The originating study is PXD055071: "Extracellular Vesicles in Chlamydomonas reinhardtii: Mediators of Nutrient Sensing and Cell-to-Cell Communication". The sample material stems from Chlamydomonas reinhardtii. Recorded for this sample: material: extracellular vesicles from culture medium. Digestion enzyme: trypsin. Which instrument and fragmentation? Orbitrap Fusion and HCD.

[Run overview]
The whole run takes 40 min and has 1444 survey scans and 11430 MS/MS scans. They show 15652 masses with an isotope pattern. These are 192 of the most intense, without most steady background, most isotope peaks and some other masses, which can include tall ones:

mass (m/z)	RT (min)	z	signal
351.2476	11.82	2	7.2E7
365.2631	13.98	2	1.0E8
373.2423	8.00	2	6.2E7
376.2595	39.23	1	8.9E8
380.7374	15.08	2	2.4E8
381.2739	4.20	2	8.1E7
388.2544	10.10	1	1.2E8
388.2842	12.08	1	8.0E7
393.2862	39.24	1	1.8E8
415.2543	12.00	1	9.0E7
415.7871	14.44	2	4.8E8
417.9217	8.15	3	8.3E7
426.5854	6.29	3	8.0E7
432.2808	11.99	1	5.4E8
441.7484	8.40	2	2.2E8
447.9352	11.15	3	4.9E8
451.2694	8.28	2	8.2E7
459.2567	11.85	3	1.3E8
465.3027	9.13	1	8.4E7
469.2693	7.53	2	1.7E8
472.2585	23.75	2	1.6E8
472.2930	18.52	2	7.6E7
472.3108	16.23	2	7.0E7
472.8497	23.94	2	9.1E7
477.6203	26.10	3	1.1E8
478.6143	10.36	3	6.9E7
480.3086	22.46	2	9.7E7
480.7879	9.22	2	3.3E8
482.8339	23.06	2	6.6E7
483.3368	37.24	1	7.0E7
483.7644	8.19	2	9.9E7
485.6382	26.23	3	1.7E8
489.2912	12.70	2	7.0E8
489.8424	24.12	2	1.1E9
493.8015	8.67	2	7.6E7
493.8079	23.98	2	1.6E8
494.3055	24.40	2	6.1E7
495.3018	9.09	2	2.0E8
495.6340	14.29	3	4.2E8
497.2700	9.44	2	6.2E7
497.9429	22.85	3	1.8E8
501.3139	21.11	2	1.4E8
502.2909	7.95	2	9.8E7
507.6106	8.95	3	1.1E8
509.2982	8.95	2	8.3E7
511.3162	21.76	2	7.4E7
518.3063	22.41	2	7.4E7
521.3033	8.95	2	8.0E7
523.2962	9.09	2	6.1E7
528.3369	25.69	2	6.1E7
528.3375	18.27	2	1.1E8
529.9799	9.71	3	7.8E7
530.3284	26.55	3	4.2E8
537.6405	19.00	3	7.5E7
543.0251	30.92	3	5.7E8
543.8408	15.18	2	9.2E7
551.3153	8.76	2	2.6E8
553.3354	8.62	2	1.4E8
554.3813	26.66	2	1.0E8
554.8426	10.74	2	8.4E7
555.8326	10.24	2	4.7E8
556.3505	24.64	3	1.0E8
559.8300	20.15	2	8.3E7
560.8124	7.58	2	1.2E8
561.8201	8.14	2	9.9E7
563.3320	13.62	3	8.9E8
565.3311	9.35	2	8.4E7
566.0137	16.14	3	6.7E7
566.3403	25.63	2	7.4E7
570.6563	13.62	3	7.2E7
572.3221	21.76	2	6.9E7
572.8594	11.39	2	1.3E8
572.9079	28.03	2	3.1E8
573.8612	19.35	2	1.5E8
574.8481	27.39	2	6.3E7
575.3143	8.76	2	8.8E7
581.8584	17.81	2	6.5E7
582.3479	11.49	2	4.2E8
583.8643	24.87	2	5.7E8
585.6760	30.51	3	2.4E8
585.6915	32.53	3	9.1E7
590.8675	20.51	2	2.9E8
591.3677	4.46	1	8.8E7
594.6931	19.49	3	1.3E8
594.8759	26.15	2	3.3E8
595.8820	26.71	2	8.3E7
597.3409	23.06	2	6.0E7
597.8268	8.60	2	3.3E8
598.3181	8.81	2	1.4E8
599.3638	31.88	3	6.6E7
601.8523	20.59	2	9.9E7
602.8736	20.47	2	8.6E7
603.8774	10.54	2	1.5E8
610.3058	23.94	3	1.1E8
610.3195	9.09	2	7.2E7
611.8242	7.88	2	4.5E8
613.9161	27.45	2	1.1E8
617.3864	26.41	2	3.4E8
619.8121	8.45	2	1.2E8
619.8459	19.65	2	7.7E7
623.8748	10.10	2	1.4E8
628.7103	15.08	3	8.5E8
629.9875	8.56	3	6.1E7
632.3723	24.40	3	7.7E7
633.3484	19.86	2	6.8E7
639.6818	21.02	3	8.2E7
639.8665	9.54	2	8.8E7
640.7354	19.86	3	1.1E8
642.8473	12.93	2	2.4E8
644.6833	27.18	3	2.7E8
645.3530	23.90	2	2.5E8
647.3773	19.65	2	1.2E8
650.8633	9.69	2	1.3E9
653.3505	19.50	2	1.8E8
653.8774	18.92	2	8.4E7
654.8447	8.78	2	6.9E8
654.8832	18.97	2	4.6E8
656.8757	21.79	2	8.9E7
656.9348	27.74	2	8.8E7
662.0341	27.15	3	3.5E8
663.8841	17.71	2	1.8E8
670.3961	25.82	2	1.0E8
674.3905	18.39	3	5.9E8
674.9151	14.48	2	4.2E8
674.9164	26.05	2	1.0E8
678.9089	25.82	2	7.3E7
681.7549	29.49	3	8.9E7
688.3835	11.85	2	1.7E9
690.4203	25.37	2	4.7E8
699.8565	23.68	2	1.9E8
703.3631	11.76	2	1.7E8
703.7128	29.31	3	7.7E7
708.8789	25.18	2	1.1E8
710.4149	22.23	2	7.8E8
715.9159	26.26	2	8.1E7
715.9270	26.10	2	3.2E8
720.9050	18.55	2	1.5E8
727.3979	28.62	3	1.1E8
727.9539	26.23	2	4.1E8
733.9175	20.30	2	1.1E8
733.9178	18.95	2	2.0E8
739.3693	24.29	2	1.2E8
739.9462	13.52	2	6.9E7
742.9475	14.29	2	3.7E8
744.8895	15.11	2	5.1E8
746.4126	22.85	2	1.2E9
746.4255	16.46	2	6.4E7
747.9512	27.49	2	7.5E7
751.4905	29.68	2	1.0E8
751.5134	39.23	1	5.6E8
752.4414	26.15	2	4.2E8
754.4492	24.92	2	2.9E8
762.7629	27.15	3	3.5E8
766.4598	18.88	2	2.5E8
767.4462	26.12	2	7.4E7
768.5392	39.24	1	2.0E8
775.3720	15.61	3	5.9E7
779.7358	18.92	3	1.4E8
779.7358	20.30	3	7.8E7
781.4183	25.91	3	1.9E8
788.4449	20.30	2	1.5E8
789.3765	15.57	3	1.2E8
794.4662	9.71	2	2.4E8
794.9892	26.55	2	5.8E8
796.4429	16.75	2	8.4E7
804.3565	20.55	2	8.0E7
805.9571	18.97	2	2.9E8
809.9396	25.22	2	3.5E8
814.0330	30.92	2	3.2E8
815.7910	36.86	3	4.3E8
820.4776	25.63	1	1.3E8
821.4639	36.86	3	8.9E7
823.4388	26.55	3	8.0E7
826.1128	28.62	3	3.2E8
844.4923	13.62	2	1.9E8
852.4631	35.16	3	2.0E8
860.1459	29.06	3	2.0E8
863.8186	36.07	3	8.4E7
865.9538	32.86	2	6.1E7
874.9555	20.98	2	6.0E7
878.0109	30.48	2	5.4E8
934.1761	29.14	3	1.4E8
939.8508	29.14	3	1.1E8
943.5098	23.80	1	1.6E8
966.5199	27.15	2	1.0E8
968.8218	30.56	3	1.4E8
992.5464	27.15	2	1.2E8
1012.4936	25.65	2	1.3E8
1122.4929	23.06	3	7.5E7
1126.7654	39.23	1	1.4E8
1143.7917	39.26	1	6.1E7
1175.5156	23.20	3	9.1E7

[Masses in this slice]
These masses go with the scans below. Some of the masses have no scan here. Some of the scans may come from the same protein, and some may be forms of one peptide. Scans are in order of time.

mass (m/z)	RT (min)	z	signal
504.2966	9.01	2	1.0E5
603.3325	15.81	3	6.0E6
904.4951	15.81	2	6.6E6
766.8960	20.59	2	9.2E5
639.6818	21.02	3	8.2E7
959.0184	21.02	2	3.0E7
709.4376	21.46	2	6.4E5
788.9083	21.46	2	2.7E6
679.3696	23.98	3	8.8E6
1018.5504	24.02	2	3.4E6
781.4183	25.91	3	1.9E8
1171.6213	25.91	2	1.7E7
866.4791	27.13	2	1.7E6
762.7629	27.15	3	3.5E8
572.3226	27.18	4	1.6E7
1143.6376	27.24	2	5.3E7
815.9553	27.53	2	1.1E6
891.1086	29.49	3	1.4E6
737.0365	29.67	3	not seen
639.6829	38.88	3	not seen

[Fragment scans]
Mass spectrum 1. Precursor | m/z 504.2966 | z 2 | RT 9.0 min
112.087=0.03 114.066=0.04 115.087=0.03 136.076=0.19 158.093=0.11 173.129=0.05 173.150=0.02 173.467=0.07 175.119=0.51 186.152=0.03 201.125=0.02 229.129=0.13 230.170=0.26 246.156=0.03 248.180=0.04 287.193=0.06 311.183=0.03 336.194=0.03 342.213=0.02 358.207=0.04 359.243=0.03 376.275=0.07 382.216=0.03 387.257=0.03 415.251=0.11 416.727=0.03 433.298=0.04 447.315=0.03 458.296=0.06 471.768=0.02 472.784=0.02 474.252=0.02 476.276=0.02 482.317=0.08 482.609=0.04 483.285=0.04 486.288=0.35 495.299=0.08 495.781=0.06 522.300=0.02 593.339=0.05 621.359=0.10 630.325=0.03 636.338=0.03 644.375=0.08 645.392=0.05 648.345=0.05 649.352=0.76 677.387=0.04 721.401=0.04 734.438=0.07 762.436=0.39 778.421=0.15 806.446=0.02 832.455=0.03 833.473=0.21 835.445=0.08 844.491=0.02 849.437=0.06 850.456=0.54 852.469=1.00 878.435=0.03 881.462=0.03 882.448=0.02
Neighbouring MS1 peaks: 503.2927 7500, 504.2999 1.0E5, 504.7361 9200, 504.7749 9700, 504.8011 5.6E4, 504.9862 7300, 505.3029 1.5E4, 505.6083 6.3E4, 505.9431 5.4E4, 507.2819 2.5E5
Fragment annotation: y1 +R at 175.119, y2 +A at 246.156, y3 +I at 359.243, y4 +Y at 522.300, y5 +A at 593.339, y6 +Q at 721.401, b1 +(+229.16)-G at 287.193, b2 +Q at 415.251, b3 +A at 486.288, b4 +Y at 649.352, b5 +I at 762.436, b6 +A at 833.473, y1-NH3 at 158.093, y2-NH3 at 229.129, y3-NH3 at 342.213, a2 at 387.257, a3 at 458.296, a4 at 621.359, a5 at 734.438, p-NH3(2+) at 495.781, Imm-R-NH3 at 112.087, Imm-Y at 136.076, whole tag at 230.170
Likeliest peptide: (+229.16)-GQAYIAR [0.99]

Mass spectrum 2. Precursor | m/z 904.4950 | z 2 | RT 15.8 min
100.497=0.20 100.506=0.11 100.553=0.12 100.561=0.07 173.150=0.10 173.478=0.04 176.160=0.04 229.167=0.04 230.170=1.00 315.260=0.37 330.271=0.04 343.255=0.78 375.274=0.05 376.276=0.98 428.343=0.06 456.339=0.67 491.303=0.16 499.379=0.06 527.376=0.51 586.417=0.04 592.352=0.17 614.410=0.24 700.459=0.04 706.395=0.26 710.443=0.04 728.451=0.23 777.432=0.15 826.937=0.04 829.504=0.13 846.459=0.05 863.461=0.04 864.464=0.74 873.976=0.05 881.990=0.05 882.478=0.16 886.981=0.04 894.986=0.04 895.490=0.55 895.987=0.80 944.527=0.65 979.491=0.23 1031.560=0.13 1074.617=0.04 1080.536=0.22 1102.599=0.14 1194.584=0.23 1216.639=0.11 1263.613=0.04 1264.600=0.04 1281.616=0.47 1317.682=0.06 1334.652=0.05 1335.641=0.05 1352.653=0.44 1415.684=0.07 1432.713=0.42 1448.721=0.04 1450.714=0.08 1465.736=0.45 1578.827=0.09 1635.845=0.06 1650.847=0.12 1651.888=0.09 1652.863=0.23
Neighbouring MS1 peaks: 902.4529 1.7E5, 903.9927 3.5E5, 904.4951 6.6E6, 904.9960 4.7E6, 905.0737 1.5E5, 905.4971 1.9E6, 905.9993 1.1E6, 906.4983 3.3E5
Fragment annotation: y1 +K(+229.16) at 376.276, y2 +D at 491.303, y3 +T at 592.352, y4 +N at 706.395, y5 +A at 777.432, y6 +S at 864.464, y7 +D at 979.491, y8 +T at 1080.536, y9 +N at 1194.584, y10 +S at 1281.616, y11 +A at 1352.653, y12 +L at 1465.736, b1 +(+229.16)-I at 343.255, b2 +L at 456.339, b3 +A at 527.376, b4 +S at 614.410, b5 +N at 728.451, b6 +T at 829.504, b7 +D at 944.527, b8 +S at 1031.560, b9 +A at 1102.599, b10 +N at 1216.639, b11 +T at 1317.682, b12 +D at 1432.713, y6-H2O at 846.459, y10-H2O at 1263.613, y11-H2O at 1334.652, y12-NH3 at 1448.721, b5-H2O at 710.443, b12-NH3 at 1415.684, a1 at 315.260, a2 at 428.343, a3 at 499.379, a4 at 586.417, a5 at 700.459, p-H2O(2+) at 895.490, p-NH3(2+) at 895.987, whole tag at 230.170
Likeliest peptide: (+229.16)-ILASNTDSANTDK(+229.16) [0.99]

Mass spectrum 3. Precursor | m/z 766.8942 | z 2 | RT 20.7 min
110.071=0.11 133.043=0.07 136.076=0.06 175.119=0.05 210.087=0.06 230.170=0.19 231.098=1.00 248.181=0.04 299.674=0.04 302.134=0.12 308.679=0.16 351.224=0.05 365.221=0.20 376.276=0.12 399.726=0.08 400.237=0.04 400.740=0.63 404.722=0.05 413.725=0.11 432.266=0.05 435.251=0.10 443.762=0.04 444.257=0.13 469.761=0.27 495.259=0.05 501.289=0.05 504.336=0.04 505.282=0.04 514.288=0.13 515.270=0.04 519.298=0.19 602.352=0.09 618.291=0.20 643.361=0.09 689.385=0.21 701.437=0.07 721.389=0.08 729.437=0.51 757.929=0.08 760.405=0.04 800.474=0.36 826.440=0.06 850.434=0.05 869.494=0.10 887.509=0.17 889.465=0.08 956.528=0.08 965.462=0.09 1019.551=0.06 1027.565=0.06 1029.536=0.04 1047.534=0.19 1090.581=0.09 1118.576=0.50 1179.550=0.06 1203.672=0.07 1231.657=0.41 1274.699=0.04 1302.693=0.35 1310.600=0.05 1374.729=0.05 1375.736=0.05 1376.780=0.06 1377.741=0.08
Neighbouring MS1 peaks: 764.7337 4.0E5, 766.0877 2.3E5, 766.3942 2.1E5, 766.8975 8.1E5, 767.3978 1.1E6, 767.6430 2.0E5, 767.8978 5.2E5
Fragment annotation: y2 +PD at 231.098, y3 +A at 302.134, b2 +(+229.16)-TT at 432.266, b3 +S at 519.298, b5 +PI at 729.437, b6 +A at 800.474, b7 +S at 887.509, b8 +C(+57.02) at 1047.534, b9 +A at 1118.576, b10 +L at 1231.657, b11 +A at 1302.693, b3-H2O at 501.289, b7-H2O at 869.494, a5 at 701.437, a9 at 1090.581, a11 at 1274.699, Imm-C(cam) at 133.043, whole tag at 230.170
Likeliest peptide: (+229.16)-TTSPIASC(+57.02)ALAPD [0.99]

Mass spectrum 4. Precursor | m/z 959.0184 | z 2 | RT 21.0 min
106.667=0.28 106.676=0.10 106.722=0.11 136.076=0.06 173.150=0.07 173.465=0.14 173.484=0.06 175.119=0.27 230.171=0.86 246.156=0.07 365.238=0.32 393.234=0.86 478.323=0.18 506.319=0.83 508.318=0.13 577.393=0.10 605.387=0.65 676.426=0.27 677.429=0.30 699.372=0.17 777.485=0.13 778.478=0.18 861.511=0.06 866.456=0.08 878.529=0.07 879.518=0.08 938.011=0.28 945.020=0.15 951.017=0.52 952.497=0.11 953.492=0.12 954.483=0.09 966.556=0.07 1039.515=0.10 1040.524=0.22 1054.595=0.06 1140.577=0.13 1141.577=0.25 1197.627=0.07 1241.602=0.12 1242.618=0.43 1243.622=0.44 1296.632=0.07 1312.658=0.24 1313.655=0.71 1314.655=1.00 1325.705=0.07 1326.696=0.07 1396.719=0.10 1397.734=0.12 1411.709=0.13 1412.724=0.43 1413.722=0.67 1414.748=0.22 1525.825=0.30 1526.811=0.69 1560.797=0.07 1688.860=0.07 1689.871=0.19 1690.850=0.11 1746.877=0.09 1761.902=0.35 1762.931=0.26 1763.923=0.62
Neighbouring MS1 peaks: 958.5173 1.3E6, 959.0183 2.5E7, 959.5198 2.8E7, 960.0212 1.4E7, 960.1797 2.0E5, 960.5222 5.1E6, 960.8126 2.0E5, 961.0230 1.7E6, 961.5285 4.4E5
Fragment annotation: y1 +R at 175.119, y2 +A at 246.156, y9 at 952.497, y10 +S at 1039.515, y11 +T at 1140.577, y12 +T at 1241.602, y13 +A at 1312.658, y14 +V at 1411.709, b1 +(+229.16)-Y at 393.234, b2 +L at 506.319, b3 +V at 605.387, b4 +A at 676.426, b5 +T at 777.485, b6 +T at 878.529, a1 at 365.238, a2 at 478.323, a3 at 577.393, Imm-Y at 136.076, whole tag at 230.171, y9 M+1 at 953.492
Likeliest peptide: (+229.16)-YLVATTSSSGQAYIAR [0.99]

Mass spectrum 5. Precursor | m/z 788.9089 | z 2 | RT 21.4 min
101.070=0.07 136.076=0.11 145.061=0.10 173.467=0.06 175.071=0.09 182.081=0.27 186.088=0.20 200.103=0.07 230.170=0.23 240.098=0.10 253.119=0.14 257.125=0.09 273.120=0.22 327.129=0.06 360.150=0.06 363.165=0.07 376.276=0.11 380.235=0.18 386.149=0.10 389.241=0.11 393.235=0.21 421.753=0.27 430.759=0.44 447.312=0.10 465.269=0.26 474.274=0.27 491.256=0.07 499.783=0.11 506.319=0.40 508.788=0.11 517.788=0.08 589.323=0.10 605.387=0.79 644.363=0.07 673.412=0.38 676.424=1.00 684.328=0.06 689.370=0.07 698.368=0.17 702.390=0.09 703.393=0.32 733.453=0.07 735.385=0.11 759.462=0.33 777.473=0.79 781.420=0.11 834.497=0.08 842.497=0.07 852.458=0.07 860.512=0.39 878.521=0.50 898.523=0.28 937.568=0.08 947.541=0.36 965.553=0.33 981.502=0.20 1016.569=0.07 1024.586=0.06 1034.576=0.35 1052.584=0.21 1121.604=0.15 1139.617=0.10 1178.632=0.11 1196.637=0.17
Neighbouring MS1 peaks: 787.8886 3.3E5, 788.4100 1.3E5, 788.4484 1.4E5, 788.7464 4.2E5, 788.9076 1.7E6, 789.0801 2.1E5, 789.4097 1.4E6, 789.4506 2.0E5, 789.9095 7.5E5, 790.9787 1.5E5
Relative to scan 4, this peptide measures about 340.22 Da lighter. The peaks in common include scan 4's b1, b2, b3, b4, b5 and b6.
Fragment annotation: y1 +Y at 182.081, y2 +A at 253.119, b1 +(+229.16)-Y at 393.235, b2 +L at 506.319, b3 +V at 605.387, b4 +A at 676.424, b5 +T at 777.473, b6 +T at 878.521, b7 +S at 965.553, b8 +S at 1052.584, b9 +S at 1139.617, b10 +G at 1196.637, y3-H2O at 363.165, b5-H2O at 759.462, b6-H2O at 860.512, b7-H2O at 947.541, b8-H2O at 1034.576, b9-H2O at 1121.604, b10-H2O at 1178.632, a8 at 1024.586, internal SG at 145.061, internal SS at 175.071, internal GQ at 186.088, internal QA at 200.103, internal GQA at 257.125, internal SGQ at 273.120, internal SSGQ at 360.150, Imm-Q at 101.070, Imm-Y at 136.076, whole tag at 230.170
Likeliest peptide: (+229.16)-YLVATTSSSGQAY [0.99]

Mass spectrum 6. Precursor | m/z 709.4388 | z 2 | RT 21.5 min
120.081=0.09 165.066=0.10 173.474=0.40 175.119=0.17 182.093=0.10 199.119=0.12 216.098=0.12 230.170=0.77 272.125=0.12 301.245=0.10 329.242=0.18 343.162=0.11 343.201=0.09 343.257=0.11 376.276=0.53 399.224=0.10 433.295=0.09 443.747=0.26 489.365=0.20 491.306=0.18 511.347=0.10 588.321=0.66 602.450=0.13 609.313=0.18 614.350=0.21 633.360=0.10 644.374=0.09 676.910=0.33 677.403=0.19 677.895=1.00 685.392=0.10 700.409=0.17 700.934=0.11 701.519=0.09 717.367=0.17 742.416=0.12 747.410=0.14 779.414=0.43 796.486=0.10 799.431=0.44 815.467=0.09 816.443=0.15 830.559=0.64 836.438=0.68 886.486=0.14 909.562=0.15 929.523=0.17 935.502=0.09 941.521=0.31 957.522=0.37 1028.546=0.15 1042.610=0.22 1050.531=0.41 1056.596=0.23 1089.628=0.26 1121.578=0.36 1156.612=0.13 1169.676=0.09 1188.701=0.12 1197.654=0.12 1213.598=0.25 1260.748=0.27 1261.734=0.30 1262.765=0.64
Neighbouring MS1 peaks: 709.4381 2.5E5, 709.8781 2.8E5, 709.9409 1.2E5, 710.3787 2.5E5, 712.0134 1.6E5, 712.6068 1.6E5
Fragment annotation: y1 +K(+229.16) at 376.276, y2 +I at 489.365, y3 +L at 602.450, y4 +V at 701.519, y5 +E at 830.559, b1 +(+229.16)-V at 329.242, b4 +SGD at 588.321, b5 +E at 717.367, b6 +V at 816.443, b7 +L at 929.523, b8 +I at 1042.610, a1 at 301.245, p-NH3(2+) at 700.934, whole tag at 230.170
Likeliest peptide: (+229.16)-VSGDEVLIK(+229.16) [0.99]

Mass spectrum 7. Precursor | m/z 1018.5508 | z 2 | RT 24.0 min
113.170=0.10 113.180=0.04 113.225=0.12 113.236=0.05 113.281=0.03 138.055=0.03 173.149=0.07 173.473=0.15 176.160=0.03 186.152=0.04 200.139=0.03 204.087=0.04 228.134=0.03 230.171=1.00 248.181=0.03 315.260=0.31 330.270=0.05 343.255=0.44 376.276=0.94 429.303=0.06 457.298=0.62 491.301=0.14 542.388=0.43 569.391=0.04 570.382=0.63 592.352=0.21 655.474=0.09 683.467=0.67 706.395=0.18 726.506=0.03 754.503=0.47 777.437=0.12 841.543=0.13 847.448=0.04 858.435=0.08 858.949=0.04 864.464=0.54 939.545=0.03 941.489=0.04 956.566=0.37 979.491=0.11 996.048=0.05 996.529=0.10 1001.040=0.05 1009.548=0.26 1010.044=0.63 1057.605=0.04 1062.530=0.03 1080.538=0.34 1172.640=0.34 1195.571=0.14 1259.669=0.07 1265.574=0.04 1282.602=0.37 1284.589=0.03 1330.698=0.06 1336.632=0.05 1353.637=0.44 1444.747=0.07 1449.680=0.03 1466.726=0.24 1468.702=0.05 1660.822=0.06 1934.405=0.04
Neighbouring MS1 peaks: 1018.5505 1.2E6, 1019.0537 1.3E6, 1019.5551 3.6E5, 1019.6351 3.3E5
Against scan 2, the neutral mass is about 228.11 Da heavier. Recurring here: scan 2's y1, y2, y3, y4, y5, y6, y7 and y8. Shifted by that mass: that scan's b5 to 956.566 (b7 here), b6 to 1057.605 (b8 here), b7 to 1172.640 (b9 here), b8 to 1259.669 (b10 here), b9 to 1330.698 (b11 here).
Fragment annotation: y1 +K(+229.16) at 376.276, y2 +D at 491.301, y3 +T at 592.352, y4 +N at 706.395, y5 +A at 777.437, y6 +S at 864.464, y7 +D at 979.491, y8 +T at 1080.538, y9 +N(+0.98) at 1195.571, y10 +S at 1282.602, y11 +A at 1353.637, y12 +L at 1466.726, b1 +(+229.16)-I at 343.255, b2 +N at 457.298, b3 +I at 570.382, b4 +L at 683.467, b5 +A at 754.503, b6 +S at 841.543, b7 +N(+0.98) at 956.566, b8 +T at 1057.605, b9 +D at 1172.640, b10 +S at 1259.669, b11 +A at 1330.698, b12 +N at 1444.747, b14 +TD at 1660.822, y8-H2O at 1062.530, y10-NH3 at 1265.574, y12-NH3 at 1449.680, b7-NH3 at 939.545, a1 at 315.260, a2 at 429.303, a3 at 542.388, a4 at 655.474, a5 at 726.506, p-H2O(2+) at 1009.548, p-NH3(2+) at 1010.044, internal NI-CO at 200.139, internal NI at 228.134, whole tag at 230.171
Likeliest peptide: (+229.16)-INILASN(+0.98)TDSANTDK(+229.16) [0.99]

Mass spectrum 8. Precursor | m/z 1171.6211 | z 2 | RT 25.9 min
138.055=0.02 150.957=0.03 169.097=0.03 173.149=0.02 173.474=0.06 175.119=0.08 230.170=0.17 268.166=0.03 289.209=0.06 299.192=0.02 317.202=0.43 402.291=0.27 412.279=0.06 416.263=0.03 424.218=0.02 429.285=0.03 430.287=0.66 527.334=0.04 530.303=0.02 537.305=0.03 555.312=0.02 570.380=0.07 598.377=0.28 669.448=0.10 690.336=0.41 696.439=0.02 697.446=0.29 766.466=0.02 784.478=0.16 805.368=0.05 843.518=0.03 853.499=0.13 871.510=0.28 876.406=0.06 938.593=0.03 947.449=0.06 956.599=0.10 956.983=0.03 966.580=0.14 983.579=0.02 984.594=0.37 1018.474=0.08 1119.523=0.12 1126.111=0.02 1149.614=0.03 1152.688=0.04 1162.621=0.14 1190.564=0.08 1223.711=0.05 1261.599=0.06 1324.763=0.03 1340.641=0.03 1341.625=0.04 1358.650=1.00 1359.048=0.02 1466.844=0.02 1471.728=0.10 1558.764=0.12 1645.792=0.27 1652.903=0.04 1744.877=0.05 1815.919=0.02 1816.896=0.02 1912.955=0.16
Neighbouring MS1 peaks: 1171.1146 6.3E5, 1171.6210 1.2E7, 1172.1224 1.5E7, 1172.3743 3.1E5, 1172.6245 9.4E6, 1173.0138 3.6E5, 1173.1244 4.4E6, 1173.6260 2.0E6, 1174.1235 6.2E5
Fragment annotation: y1 +R at 175.119, y4 +AAV at 416.263, y5 +N at 530.303, y6 +C(+57.02) at 690.336, y7 +D at 805.368, y8 +A at 876.406, y10 +AA at 1018.474, y11 +T at 1119.523, y12 +A at 1190.564, y13 +A at 1261.599, y14 +P at 1358.650, y15 +L at 1471.728, y16 +S at 1558.764, y17 +S at 1645.792, y18 +V at 1744.877, y19 +A at 1815.919, y20 +P at 1912.955, y20(2+) at 956.983, b1 +(+229.16)-S at 317.202, b2 +L at 430.287, b3 +P at 527.334, b4 +A at 598.377, b5 +V at 697.446, b6 +S at 784.478, b7 +S at 871.510, b8 +L at 984.594, b10 +PA at 1152.688, b11 +A at 1223.711, b12 +T at 1324.763, b14 +AA at 1466.844, b16 +AD at 1652.903, y14-H2O at 1340.641, y14-NH3 at 1341.625, b2-H2O at 412.279, b6-H2O at 766.466, b7-H2O at 853.499, b8-H2O at 966.580, a1 at 289.209, a2 at 402.291, a4 at 570.380, a5 at 669.448, a7 at 843.518, a8 at 956.599, p-H2O(2+) at 1162.621, internal PA at 169.097, internal PAV at 268.166, internal PAVSSL at 555.312, whole tag at 230.170
Likeliest peptide: (+229.16)-SLPAVSSLPAATAAADC(+57.02)NAAVR [0.99]

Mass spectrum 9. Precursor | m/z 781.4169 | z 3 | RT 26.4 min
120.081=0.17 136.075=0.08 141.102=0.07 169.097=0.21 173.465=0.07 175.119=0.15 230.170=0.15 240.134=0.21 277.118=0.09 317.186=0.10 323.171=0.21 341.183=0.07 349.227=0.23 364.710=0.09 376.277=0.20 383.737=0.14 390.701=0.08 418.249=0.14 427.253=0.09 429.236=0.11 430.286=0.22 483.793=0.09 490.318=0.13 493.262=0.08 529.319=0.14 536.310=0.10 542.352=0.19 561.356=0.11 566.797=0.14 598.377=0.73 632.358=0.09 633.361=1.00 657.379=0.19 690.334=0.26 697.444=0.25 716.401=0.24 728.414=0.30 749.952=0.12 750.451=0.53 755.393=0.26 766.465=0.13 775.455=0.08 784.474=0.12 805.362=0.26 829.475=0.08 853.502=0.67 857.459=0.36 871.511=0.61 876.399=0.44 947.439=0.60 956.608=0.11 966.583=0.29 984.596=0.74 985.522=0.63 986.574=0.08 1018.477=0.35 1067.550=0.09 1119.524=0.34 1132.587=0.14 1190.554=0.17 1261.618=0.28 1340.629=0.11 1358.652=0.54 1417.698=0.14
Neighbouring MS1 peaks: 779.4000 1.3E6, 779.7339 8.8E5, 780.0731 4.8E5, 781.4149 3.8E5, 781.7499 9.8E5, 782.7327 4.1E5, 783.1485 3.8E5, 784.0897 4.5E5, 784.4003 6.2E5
Same neutral mass as scan 8, in a different charge state. The peaks in common include that scan's y1, y6, y7, y8, y10, y11, y12 and y14.
Fragment annotation: y1 +R at 175.119, y6 at 690.334, y7 +D at 805.362, y8 +A at 876.399, y9 +A at 947.439, y10 +A at 1018.477, y11 +T at 1119.524, y12 +A at 1190.554, y14 +PA at 1358.652, b2 +(+229.16)-SL at 430.286, b4 +PA at 598.377, b5 +V at 697.444, b6 +S at 784.474, b7 +S at 871.511, b8 +L at 984.596, y14-H2O at 1340.629, b6-H2O at 766.465, b7-H2O at 853.502, b8-H2O at 966.583, internal PA-CO at 141.102, internal PA at 169.097, internal PAA at 240.134, internal PAAT at 341.183, whole tag at 230.170
Likeliest peptide: (+229.16)-SLPAVSSLPAATAAADC(+57.02)NAAVR [0.99]

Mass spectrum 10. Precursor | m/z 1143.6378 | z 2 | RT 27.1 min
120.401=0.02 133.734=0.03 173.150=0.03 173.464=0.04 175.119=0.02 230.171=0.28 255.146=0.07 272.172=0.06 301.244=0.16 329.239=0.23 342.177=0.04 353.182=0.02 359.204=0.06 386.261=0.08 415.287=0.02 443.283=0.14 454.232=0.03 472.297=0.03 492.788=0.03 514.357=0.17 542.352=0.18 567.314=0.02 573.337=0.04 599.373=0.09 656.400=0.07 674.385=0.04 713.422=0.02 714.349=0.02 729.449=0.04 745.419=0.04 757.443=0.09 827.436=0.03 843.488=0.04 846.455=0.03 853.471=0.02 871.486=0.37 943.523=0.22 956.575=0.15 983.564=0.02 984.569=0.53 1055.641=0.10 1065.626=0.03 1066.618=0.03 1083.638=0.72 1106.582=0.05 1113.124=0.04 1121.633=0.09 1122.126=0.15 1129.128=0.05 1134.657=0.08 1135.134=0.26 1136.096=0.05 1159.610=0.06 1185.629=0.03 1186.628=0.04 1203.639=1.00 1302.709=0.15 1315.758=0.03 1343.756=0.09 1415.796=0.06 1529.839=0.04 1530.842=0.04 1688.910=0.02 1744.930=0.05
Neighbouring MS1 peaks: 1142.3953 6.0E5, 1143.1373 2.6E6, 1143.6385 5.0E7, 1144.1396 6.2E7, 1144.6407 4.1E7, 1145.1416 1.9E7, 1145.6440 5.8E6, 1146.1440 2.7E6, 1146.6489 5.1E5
Fragment annotation: y1 +R at 175.119, y2 +P at 272.172, y3 +S at 359.204, y5 +TI at 573.337, y6 +T at 674.385, y7 +A at 745.419, y9 +PT at 943.523, y10 +Y at 1106.582, y11 +P at 1203.639, y12 +V at 1302.709, y13 +L at 1415.796, y14 +N at 1529.839, y17 +GGT at 1744.930, b1 +(+229.16)-V at 329.239, b2 +G at 386.261, b3 +G at 443.283, b4 +V at 542.352, b5 +G at 599.373, b6 +G at 656.400, b7 +T at 757.443, b8 +N at 871.486, b9 +L at 984.569, b10 +V at 1083.638, b12 +PY at 1343.756, y2-NH3 at 255.146, y3-NH3 at 342.177, y11-H2O at 1185.629, b8-H2O at 853.471, b10-H2O at 1065.626, b10-NH3 at 1066.618, a1 at 301.244, a3 at 415.287, a4 at 514.357, a7 at 729.449, a8 at 843.488, a9 at 956.575, a10 at 1055.641, a12 at 1315.758, p-NH3(2+) at 1135.134, whole tag at 230.171, y11-H2O M+1 at 1186.628, y14 M+1 at 1530.842
Likeliest peptide: (+229.16)-VGGVGGTNLVPYPTATTISPR [0.99]

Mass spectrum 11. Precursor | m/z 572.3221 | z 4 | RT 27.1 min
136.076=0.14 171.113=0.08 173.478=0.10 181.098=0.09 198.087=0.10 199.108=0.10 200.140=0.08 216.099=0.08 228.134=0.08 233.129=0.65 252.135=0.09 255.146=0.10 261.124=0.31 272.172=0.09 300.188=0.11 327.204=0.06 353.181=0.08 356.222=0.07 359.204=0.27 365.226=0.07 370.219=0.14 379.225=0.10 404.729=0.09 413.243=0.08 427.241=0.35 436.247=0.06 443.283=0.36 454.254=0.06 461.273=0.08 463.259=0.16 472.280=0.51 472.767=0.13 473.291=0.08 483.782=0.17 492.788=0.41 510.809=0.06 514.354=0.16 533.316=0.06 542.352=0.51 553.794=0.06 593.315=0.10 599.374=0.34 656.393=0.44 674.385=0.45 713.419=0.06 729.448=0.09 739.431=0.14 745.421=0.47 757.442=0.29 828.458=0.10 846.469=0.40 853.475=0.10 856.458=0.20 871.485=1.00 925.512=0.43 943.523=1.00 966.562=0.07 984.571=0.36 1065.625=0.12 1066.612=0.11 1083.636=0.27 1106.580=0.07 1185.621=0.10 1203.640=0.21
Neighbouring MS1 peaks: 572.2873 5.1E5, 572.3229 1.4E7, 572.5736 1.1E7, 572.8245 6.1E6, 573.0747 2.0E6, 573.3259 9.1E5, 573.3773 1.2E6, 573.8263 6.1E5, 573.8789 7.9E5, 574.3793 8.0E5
The same neutral mass as scan 10, at another charge and at about the same time. The peaks in common include that scan's b10, y2, y3, y6, y7, y9, y10 and y11.
Fragment annotation: y2 +PR at 272.172, y3 +S at 359.204, y6 +TTI at 674.385, y7 +A at 745.421, y8 +T at 846.469, y9 +P at 943.523, y10 +Y at 1106.580, y10(2+) at 553.794, y11 +P at 1203.640, b3 +(+229.16)-VGG at 443.283, b4 +V at 542.352, b5 +G at 599.374, b6 +G at 656.393, b7 +T at 757.442, b8 +N at 871.485, b9 +L at 984.571, b10 +V at 1083.636, y2-NH3 at 255.146, y4-NH3(2+) at 228.134, y8-H2O at 828.458, y9-H2O at 925.512, y9-H2O(2+) at 463.259, y11-H2O at 1185.621, y11-H2O(2+) at 593.315, b7-H2O at 739.431, b8-H2O at 853.475, b9-H2O at 966.562, b10-H2O at 1065.625, b10-NH3 at 1066.612, a4 at 514.354, a7 at 729.448, internal PT-CO at 171.113, internal PT-H2O at 181.098, internal TN-H2O at 198.087, internal PT at 199.108, internal TN at 216.099, internal PY-CO at 233.129, internal PY at 261.124, internal NLV at 327.204, Imm-Y at 136.076
Likeliest peptide: (+229.16)-VGGVGGTNLVPYPTATTISPR [0.99]

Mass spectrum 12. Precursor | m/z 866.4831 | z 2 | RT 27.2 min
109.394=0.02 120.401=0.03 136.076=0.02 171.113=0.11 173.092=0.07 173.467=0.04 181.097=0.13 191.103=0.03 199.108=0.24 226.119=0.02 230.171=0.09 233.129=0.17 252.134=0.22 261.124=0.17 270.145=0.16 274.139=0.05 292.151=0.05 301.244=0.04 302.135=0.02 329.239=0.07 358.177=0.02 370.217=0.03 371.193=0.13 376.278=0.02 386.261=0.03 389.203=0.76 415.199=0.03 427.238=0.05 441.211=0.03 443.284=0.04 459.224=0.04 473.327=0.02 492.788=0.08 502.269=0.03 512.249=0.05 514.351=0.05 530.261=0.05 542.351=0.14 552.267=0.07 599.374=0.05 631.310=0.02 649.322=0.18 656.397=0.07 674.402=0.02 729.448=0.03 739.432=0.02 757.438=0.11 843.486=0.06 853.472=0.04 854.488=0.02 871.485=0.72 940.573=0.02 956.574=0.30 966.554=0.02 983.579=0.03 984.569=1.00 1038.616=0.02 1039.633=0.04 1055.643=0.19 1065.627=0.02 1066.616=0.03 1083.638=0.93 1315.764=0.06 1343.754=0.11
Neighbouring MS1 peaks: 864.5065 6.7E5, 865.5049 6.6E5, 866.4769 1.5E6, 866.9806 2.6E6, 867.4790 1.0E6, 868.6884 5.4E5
Against scan 11, the neutral mass is about 554.31 Da lighter. The peaks in common include scan 11's b3, b4, b5, b6, b7, b8, b9 and b10. Moved by the same mass: that scan's y10 to 552.267 (y5 here), y11 to 649.322 (y6 here).
Fragment annotation: y2 +AT at 191.103, y3 +T at 292.151, y4 +P at 389.203, y5 +Y at 552.267, y6 +P at 649.322, b1 +(+229.16)-V at 329.239, b2 +G at 386.261, b3 +G at 443.284, b4 +V at 542.351, b5 +G at 599.374, b6 +G at 656.397, b7 +T at 757.438, b8 +N at 871.485, b9 +L at 984.569, b10 +V at 1083.638, b12 +PY at 1343.754, y2-H2O at 173.092, y3-H2O at 274.139, y4-H2O at 371.193, y6-H2O at 631.310, b7-H2O at 739.432, b8-H2O at 853.472, b9-H2O at 966.554, b10-H2O at 1065.627, b10-NH3 at 1066.616, a1 at 301.244, a7 at 729.448, a8 at 843.486, a9 at 956.574, a10 at 1055.643, a12 at 1315.764, internal PT-CO at 171.113, internal PT-H2O at 181.097, internal PT at 199.108, internal PY-CO at 233.129, internal PTA-H2O at 252.134, internal PY at 261.124, internal PTA at 270.145, internal PYP at 358.177, internal PYPT at 459.224, internal PYPTA at 530.261, Imm-Y at 136.076, whole tag at 230.171
Likeliest peptide: (+229.16)-VGGVGGTNLVPYPTAT [0.90]

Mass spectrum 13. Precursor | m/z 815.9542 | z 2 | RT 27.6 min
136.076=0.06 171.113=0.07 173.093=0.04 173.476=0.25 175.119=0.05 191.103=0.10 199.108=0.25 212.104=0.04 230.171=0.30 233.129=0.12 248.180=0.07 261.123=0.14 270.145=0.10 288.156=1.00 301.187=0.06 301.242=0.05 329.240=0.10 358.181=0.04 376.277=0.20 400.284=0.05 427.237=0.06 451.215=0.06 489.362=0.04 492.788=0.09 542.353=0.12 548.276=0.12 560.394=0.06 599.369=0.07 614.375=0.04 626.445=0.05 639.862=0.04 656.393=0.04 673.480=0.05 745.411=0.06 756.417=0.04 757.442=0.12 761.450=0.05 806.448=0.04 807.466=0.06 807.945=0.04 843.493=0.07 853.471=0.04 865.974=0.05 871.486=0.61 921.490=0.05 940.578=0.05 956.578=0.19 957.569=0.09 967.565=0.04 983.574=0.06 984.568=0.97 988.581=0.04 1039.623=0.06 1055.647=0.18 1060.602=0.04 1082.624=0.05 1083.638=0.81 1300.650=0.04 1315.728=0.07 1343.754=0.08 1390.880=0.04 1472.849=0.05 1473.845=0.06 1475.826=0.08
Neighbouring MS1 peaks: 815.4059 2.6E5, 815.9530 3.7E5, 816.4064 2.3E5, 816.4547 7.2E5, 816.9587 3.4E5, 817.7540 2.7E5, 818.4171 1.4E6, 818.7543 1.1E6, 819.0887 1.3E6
Relative to scan 12, this peptide measures about 101.06 Da lighter. The peaks in common include scan 12's b4, b5, b6, b7, b8, b9, b10 and b12. Moved by the same mass: that scan's y5 to 451.215 (y4 here), y6 to 548.276 (y5 here).
Fragment annotation: y2 +TA at 191.103, y3 +P at 288.156, y4 +Y at 451.215, y5 +P at 548.276, b1 +(+229.16)-V at 329.240, b4 +GGV at 542.353, b5 +G at 599.369, b6 +G at 656.393, b7 +T at 757.442, b8 +N at 871.486, b9 +L at 984.568, b10 +V at 1083.638, b12 +PY at 1343.754, y2-H2O at 173.093, y3-H2O at 270.145, b8-H2O at 853.471, a1 at 301.242, a8 at 843.493, a9 at 956.578, a10 at 1055.647, internal PT-CO at 171.113, internal PT at 199.108, internal PY-CO at 233.129, internal PY at 261.123, Imm-Y at 136.076, whole tag at 230.171
Likeliest peptide: (+229.16)-VGGVGGTNLVPYPTA [0.99]

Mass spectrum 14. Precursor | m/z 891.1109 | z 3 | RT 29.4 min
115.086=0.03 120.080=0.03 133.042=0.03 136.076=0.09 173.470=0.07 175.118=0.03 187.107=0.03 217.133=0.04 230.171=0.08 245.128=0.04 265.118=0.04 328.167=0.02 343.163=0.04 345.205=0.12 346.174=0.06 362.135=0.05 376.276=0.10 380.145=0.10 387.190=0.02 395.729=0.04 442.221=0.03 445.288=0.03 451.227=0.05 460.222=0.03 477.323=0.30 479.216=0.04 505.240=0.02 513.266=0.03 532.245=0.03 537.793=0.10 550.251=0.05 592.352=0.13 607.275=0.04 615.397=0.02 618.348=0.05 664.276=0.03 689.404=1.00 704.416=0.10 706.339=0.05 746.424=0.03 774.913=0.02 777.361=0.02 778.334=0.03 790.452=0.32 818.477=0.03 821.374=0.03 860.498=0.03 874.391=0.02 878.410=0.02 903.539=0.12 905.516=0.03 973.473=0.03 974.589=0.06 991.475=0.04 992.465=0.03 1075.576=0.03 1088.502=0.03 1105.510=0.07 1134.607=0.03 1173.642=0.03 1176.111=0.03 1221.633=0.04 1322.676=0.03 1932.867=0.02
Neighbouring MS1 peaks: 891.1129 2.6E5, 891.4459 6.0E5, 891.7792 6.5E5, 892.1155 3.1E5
Fragment annotation: y1 +K(+229.16) at 376.276, y2 +T at 477.323, y3 +D at 592.352, y4 +P at 689.404, y4(2+) at 345.205, y5 +T at 790.452, y5(2+) at 395.729, y6 +L at 903.539, y7 +A at 974.589, y8 +C(+57.02) at 1134.607, y9 +S at 1221.633, y10 +T at 1322.676, b2 +YT at 265.118, b3 +D at 380.145, b4 +V at 479.216, b5 +A at 550.251, b6 +G at 607.275, b7 +V at 706.339, b8 +D at 821.374, b10 +AV at 991.475, b11 +N at 1105.510, y12-H2O(2+) at 774.913, b3-H2O at 362.135, b5-H2O at 532.245, b9-H2O at 874.391, b10-H2O at 973.473, b11-NH3 at 1088.502, internal PF-CO at 217.133, internal PF at 245.128, internal PFT-H2O at 328.167, internal DVAG at 343.163, internal PFT at 346.174, internal TDVA at 387.190, internal NPFT at 460.222, internal PFTSC(+57.02)A at 664.276, Imm-F at 120.080, Imm-C(cam) at 133.042, Imm-Y at 136.076, whole tag at 230.171
Likeliest peptide: YTDVAGVDAVNPFTSC(+57.02)ALTPDTK(+229.16) [0.99]

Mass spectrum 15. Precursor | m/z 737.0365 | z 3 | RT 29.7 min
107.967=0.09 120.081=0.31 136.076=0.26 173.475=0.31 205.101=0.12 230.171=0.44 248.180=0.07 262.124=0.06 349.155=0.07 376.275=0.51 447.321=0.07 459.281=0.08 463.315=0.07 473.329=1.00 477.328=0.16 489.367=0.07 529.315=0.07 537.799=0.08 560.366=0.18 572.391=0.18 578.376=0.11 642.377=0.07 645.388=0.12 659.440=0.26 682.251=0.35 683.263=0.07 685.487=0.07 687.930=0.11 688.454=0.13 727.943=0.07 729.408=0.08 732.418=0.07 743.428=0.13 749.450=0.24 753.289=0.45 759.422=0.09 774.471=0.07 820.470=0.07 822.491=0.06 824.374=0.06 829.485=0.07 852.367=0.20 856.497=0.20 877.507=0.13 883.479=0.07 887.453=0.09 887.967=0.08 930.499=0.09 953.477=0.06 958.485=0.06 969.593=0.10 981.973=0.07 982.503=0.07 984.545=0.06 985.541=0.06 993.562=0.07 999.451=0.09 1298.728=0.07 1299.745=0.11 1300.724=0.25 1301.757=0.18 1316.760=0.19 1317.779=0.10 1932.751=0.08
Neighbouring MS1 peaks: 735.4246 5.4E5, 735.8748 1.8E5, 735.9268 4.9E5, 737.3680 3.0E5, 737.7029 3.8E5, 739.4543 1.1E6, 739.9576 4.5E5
Fragment annotation: y1 +K(+229.16) at 376.275, y2 +T at 477.328, y3 +T at 578.376, y5 +GN at 749.450, y6 +A at 820.470, y7 +G at 877.507, b4 at 682.251, b5 +A at 753.289, b6 +V at 852.367, b7 +F at 999.451, y3-H2O at 560.366, y5-NH3 at 732.418, a6 at 824.374, Imm-F at 120.081, whole tag at 230.171
Likeliest peptide: (+229.16)-ADC(+47.98)DAVFVFSGAGNTTK(+229.16) [0.85]

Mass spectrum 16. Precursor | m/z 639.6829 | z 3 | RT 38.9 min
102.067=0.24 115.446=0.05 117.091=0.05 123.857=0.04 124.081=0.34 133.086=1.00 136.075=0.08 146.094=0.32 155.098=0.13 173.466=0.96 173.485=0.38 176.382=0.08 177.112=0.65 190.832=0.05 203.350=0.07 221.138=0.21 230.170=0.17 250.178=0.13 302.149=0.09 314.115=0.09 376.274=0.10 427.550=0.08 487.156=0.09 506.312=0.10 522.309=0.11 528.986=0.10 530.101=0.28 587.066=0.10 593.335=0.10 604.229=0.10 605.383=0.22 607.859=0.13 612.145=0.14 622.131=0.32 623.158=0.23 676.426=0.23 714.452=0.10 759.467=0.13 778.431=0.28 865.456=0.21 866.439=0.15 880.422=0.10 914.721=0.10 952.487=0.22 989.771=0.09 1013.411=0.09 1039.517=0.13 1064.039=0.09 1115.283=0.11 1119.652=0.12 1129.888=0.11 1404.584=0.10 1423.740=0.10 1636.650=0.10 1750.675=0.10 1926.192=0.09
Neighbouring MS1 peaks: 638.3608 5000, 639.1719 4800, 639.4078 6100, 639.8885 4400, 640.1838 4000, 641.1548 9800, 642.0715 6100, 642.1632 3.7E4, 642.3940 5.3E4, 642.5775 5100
Same neutral mass as scan 4, at another charge, but 18 min later. Recurring here: scan 4's b2, b3, b4, y9 and y10.
Fragment annotation: y4 at 522.309, y5 +A at 593.335, y7 +GQ at 778.431, y8 +S at 865.456, y9 +S at 952.487, y10 +S at 1039.517, b2 +(+229.16)-YL at 506.312, b3 +V at 605.383, b4 +A at 676.426, b5-H2O at 759.467, Imm-Y at 136.075, whole tag at 230.170
Likeliest peptide: (+229.16)-YLVATTSSSGQAYIAR [0.99]

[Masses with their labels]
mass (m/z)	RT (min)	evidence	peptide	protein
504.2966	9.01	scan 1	(+229.16)-GQAYIAR	Uncharacterized protein (A0A2K3DCH9)
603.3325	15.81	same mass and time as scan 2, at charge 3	(+229.16)-ILASNTDSANTDK(+229.16)	Uncharacterized protein (A0A2K3DCH9)
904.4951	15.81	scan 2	(+229.16)-ILASNTDSANTDK(+229.16)	Uncharacterized protein (A0A2K3DCH9)
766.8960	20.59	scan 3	(+229.16)-TTSPIASC(+57.02)ALAPD	Uncharacterized protein (A0A2K3DCH9)
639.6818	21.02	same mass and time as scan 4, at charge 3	(+229.16)-YLVATTSSSGQAYIAR	Uncharacterized protein (A0A2K3DCH9)
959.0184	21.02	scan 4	(+229.16)-YLVATTSSSGQAYIAR	Uncharacterized protein (A0A2K3DCH9)
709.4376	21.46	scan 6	(+229.16)-VSGDEVLIK(+229.16)	Uncharacterized protein (A0A2K3DCH9)
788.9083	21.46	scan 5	(+229.16)-YLVATTSSSGQAY	Uncharacterized protein (A0A2K3DCH9)
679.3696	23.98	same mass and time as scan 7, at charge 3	(+229.16)-INILASN(+0.98)TDSANTDK(+229.16)	Uncharacterized protein (A0A2K3DCH9)
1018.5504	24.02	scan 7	(+229.16)-INILASN(+0.98)TDSANTDK(+229.16)	Uncharacterized protein (A0A2K3DCH9)
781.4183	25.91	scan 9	(+229.16)-SLPAVSSLPAATAAADC(+57.02)NAAVR	Uncharacterized protein (A0A2K3DCH9)
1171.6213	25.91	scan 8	(+229.16)-SLPAVSSLPAATAAADC(+57.02)NAAVR	Uncharacterized protein (A0A2K3DCH9)
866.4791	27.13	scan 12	(+229.16)-VGGVGGTNLVPYPTAT	Uncharacterized protein (A0A2K3DCH9)
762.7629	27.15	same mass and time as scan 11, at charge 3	(+229.16)-VGGVGGTNLVPYPTATTISPR	Uncharacterized protein (A0A2K3DCH9)
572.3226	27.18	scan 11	(+229.16)-VGGVGGTNLVPYPTATTISPR	Uncharacterized protein (A0A2K3DCH9)
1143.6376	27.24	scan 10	(+229.16)-VGGVGGTNLVPYPTATTISPR	Uncharacterized protein (A0A2K3DCH9)
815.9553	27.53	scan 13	(+229.16)-VGGVGGTNLVPYPTA	Uncharacterized protein (A0A2K3DCH9)
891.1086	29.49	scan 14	YTDVAGVDAVNPFTSC(+57.02)ALTPDTK(+229.16)	Uncharacterized protein (A0A2K3DCH9)
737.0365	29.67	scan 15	(+229.16)-ADC(+47.98)DAVFVFSGAGNTTK(+229.16)	Uncharacterized protein (A0A2K3DCH9)
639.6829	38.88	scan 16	(+229.16)-YLVATTSSSGQAYIAR	Uncharacterized protein (A0A2K3DCH9)

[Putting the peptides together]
- Scans 1, 2, 3, 4, 5, 6, 7, 8, 9, 10, 11, 12, 13, 14, 15 and 16: 13 peptides of Uncharacterized protein (CHLRE_09g392867v5, A0A2K3DCH9). These scans cover residues 3292-3322, 3404-3412, 3466-3495, 3526-3546 and 3563-3607 of its 4389 residues.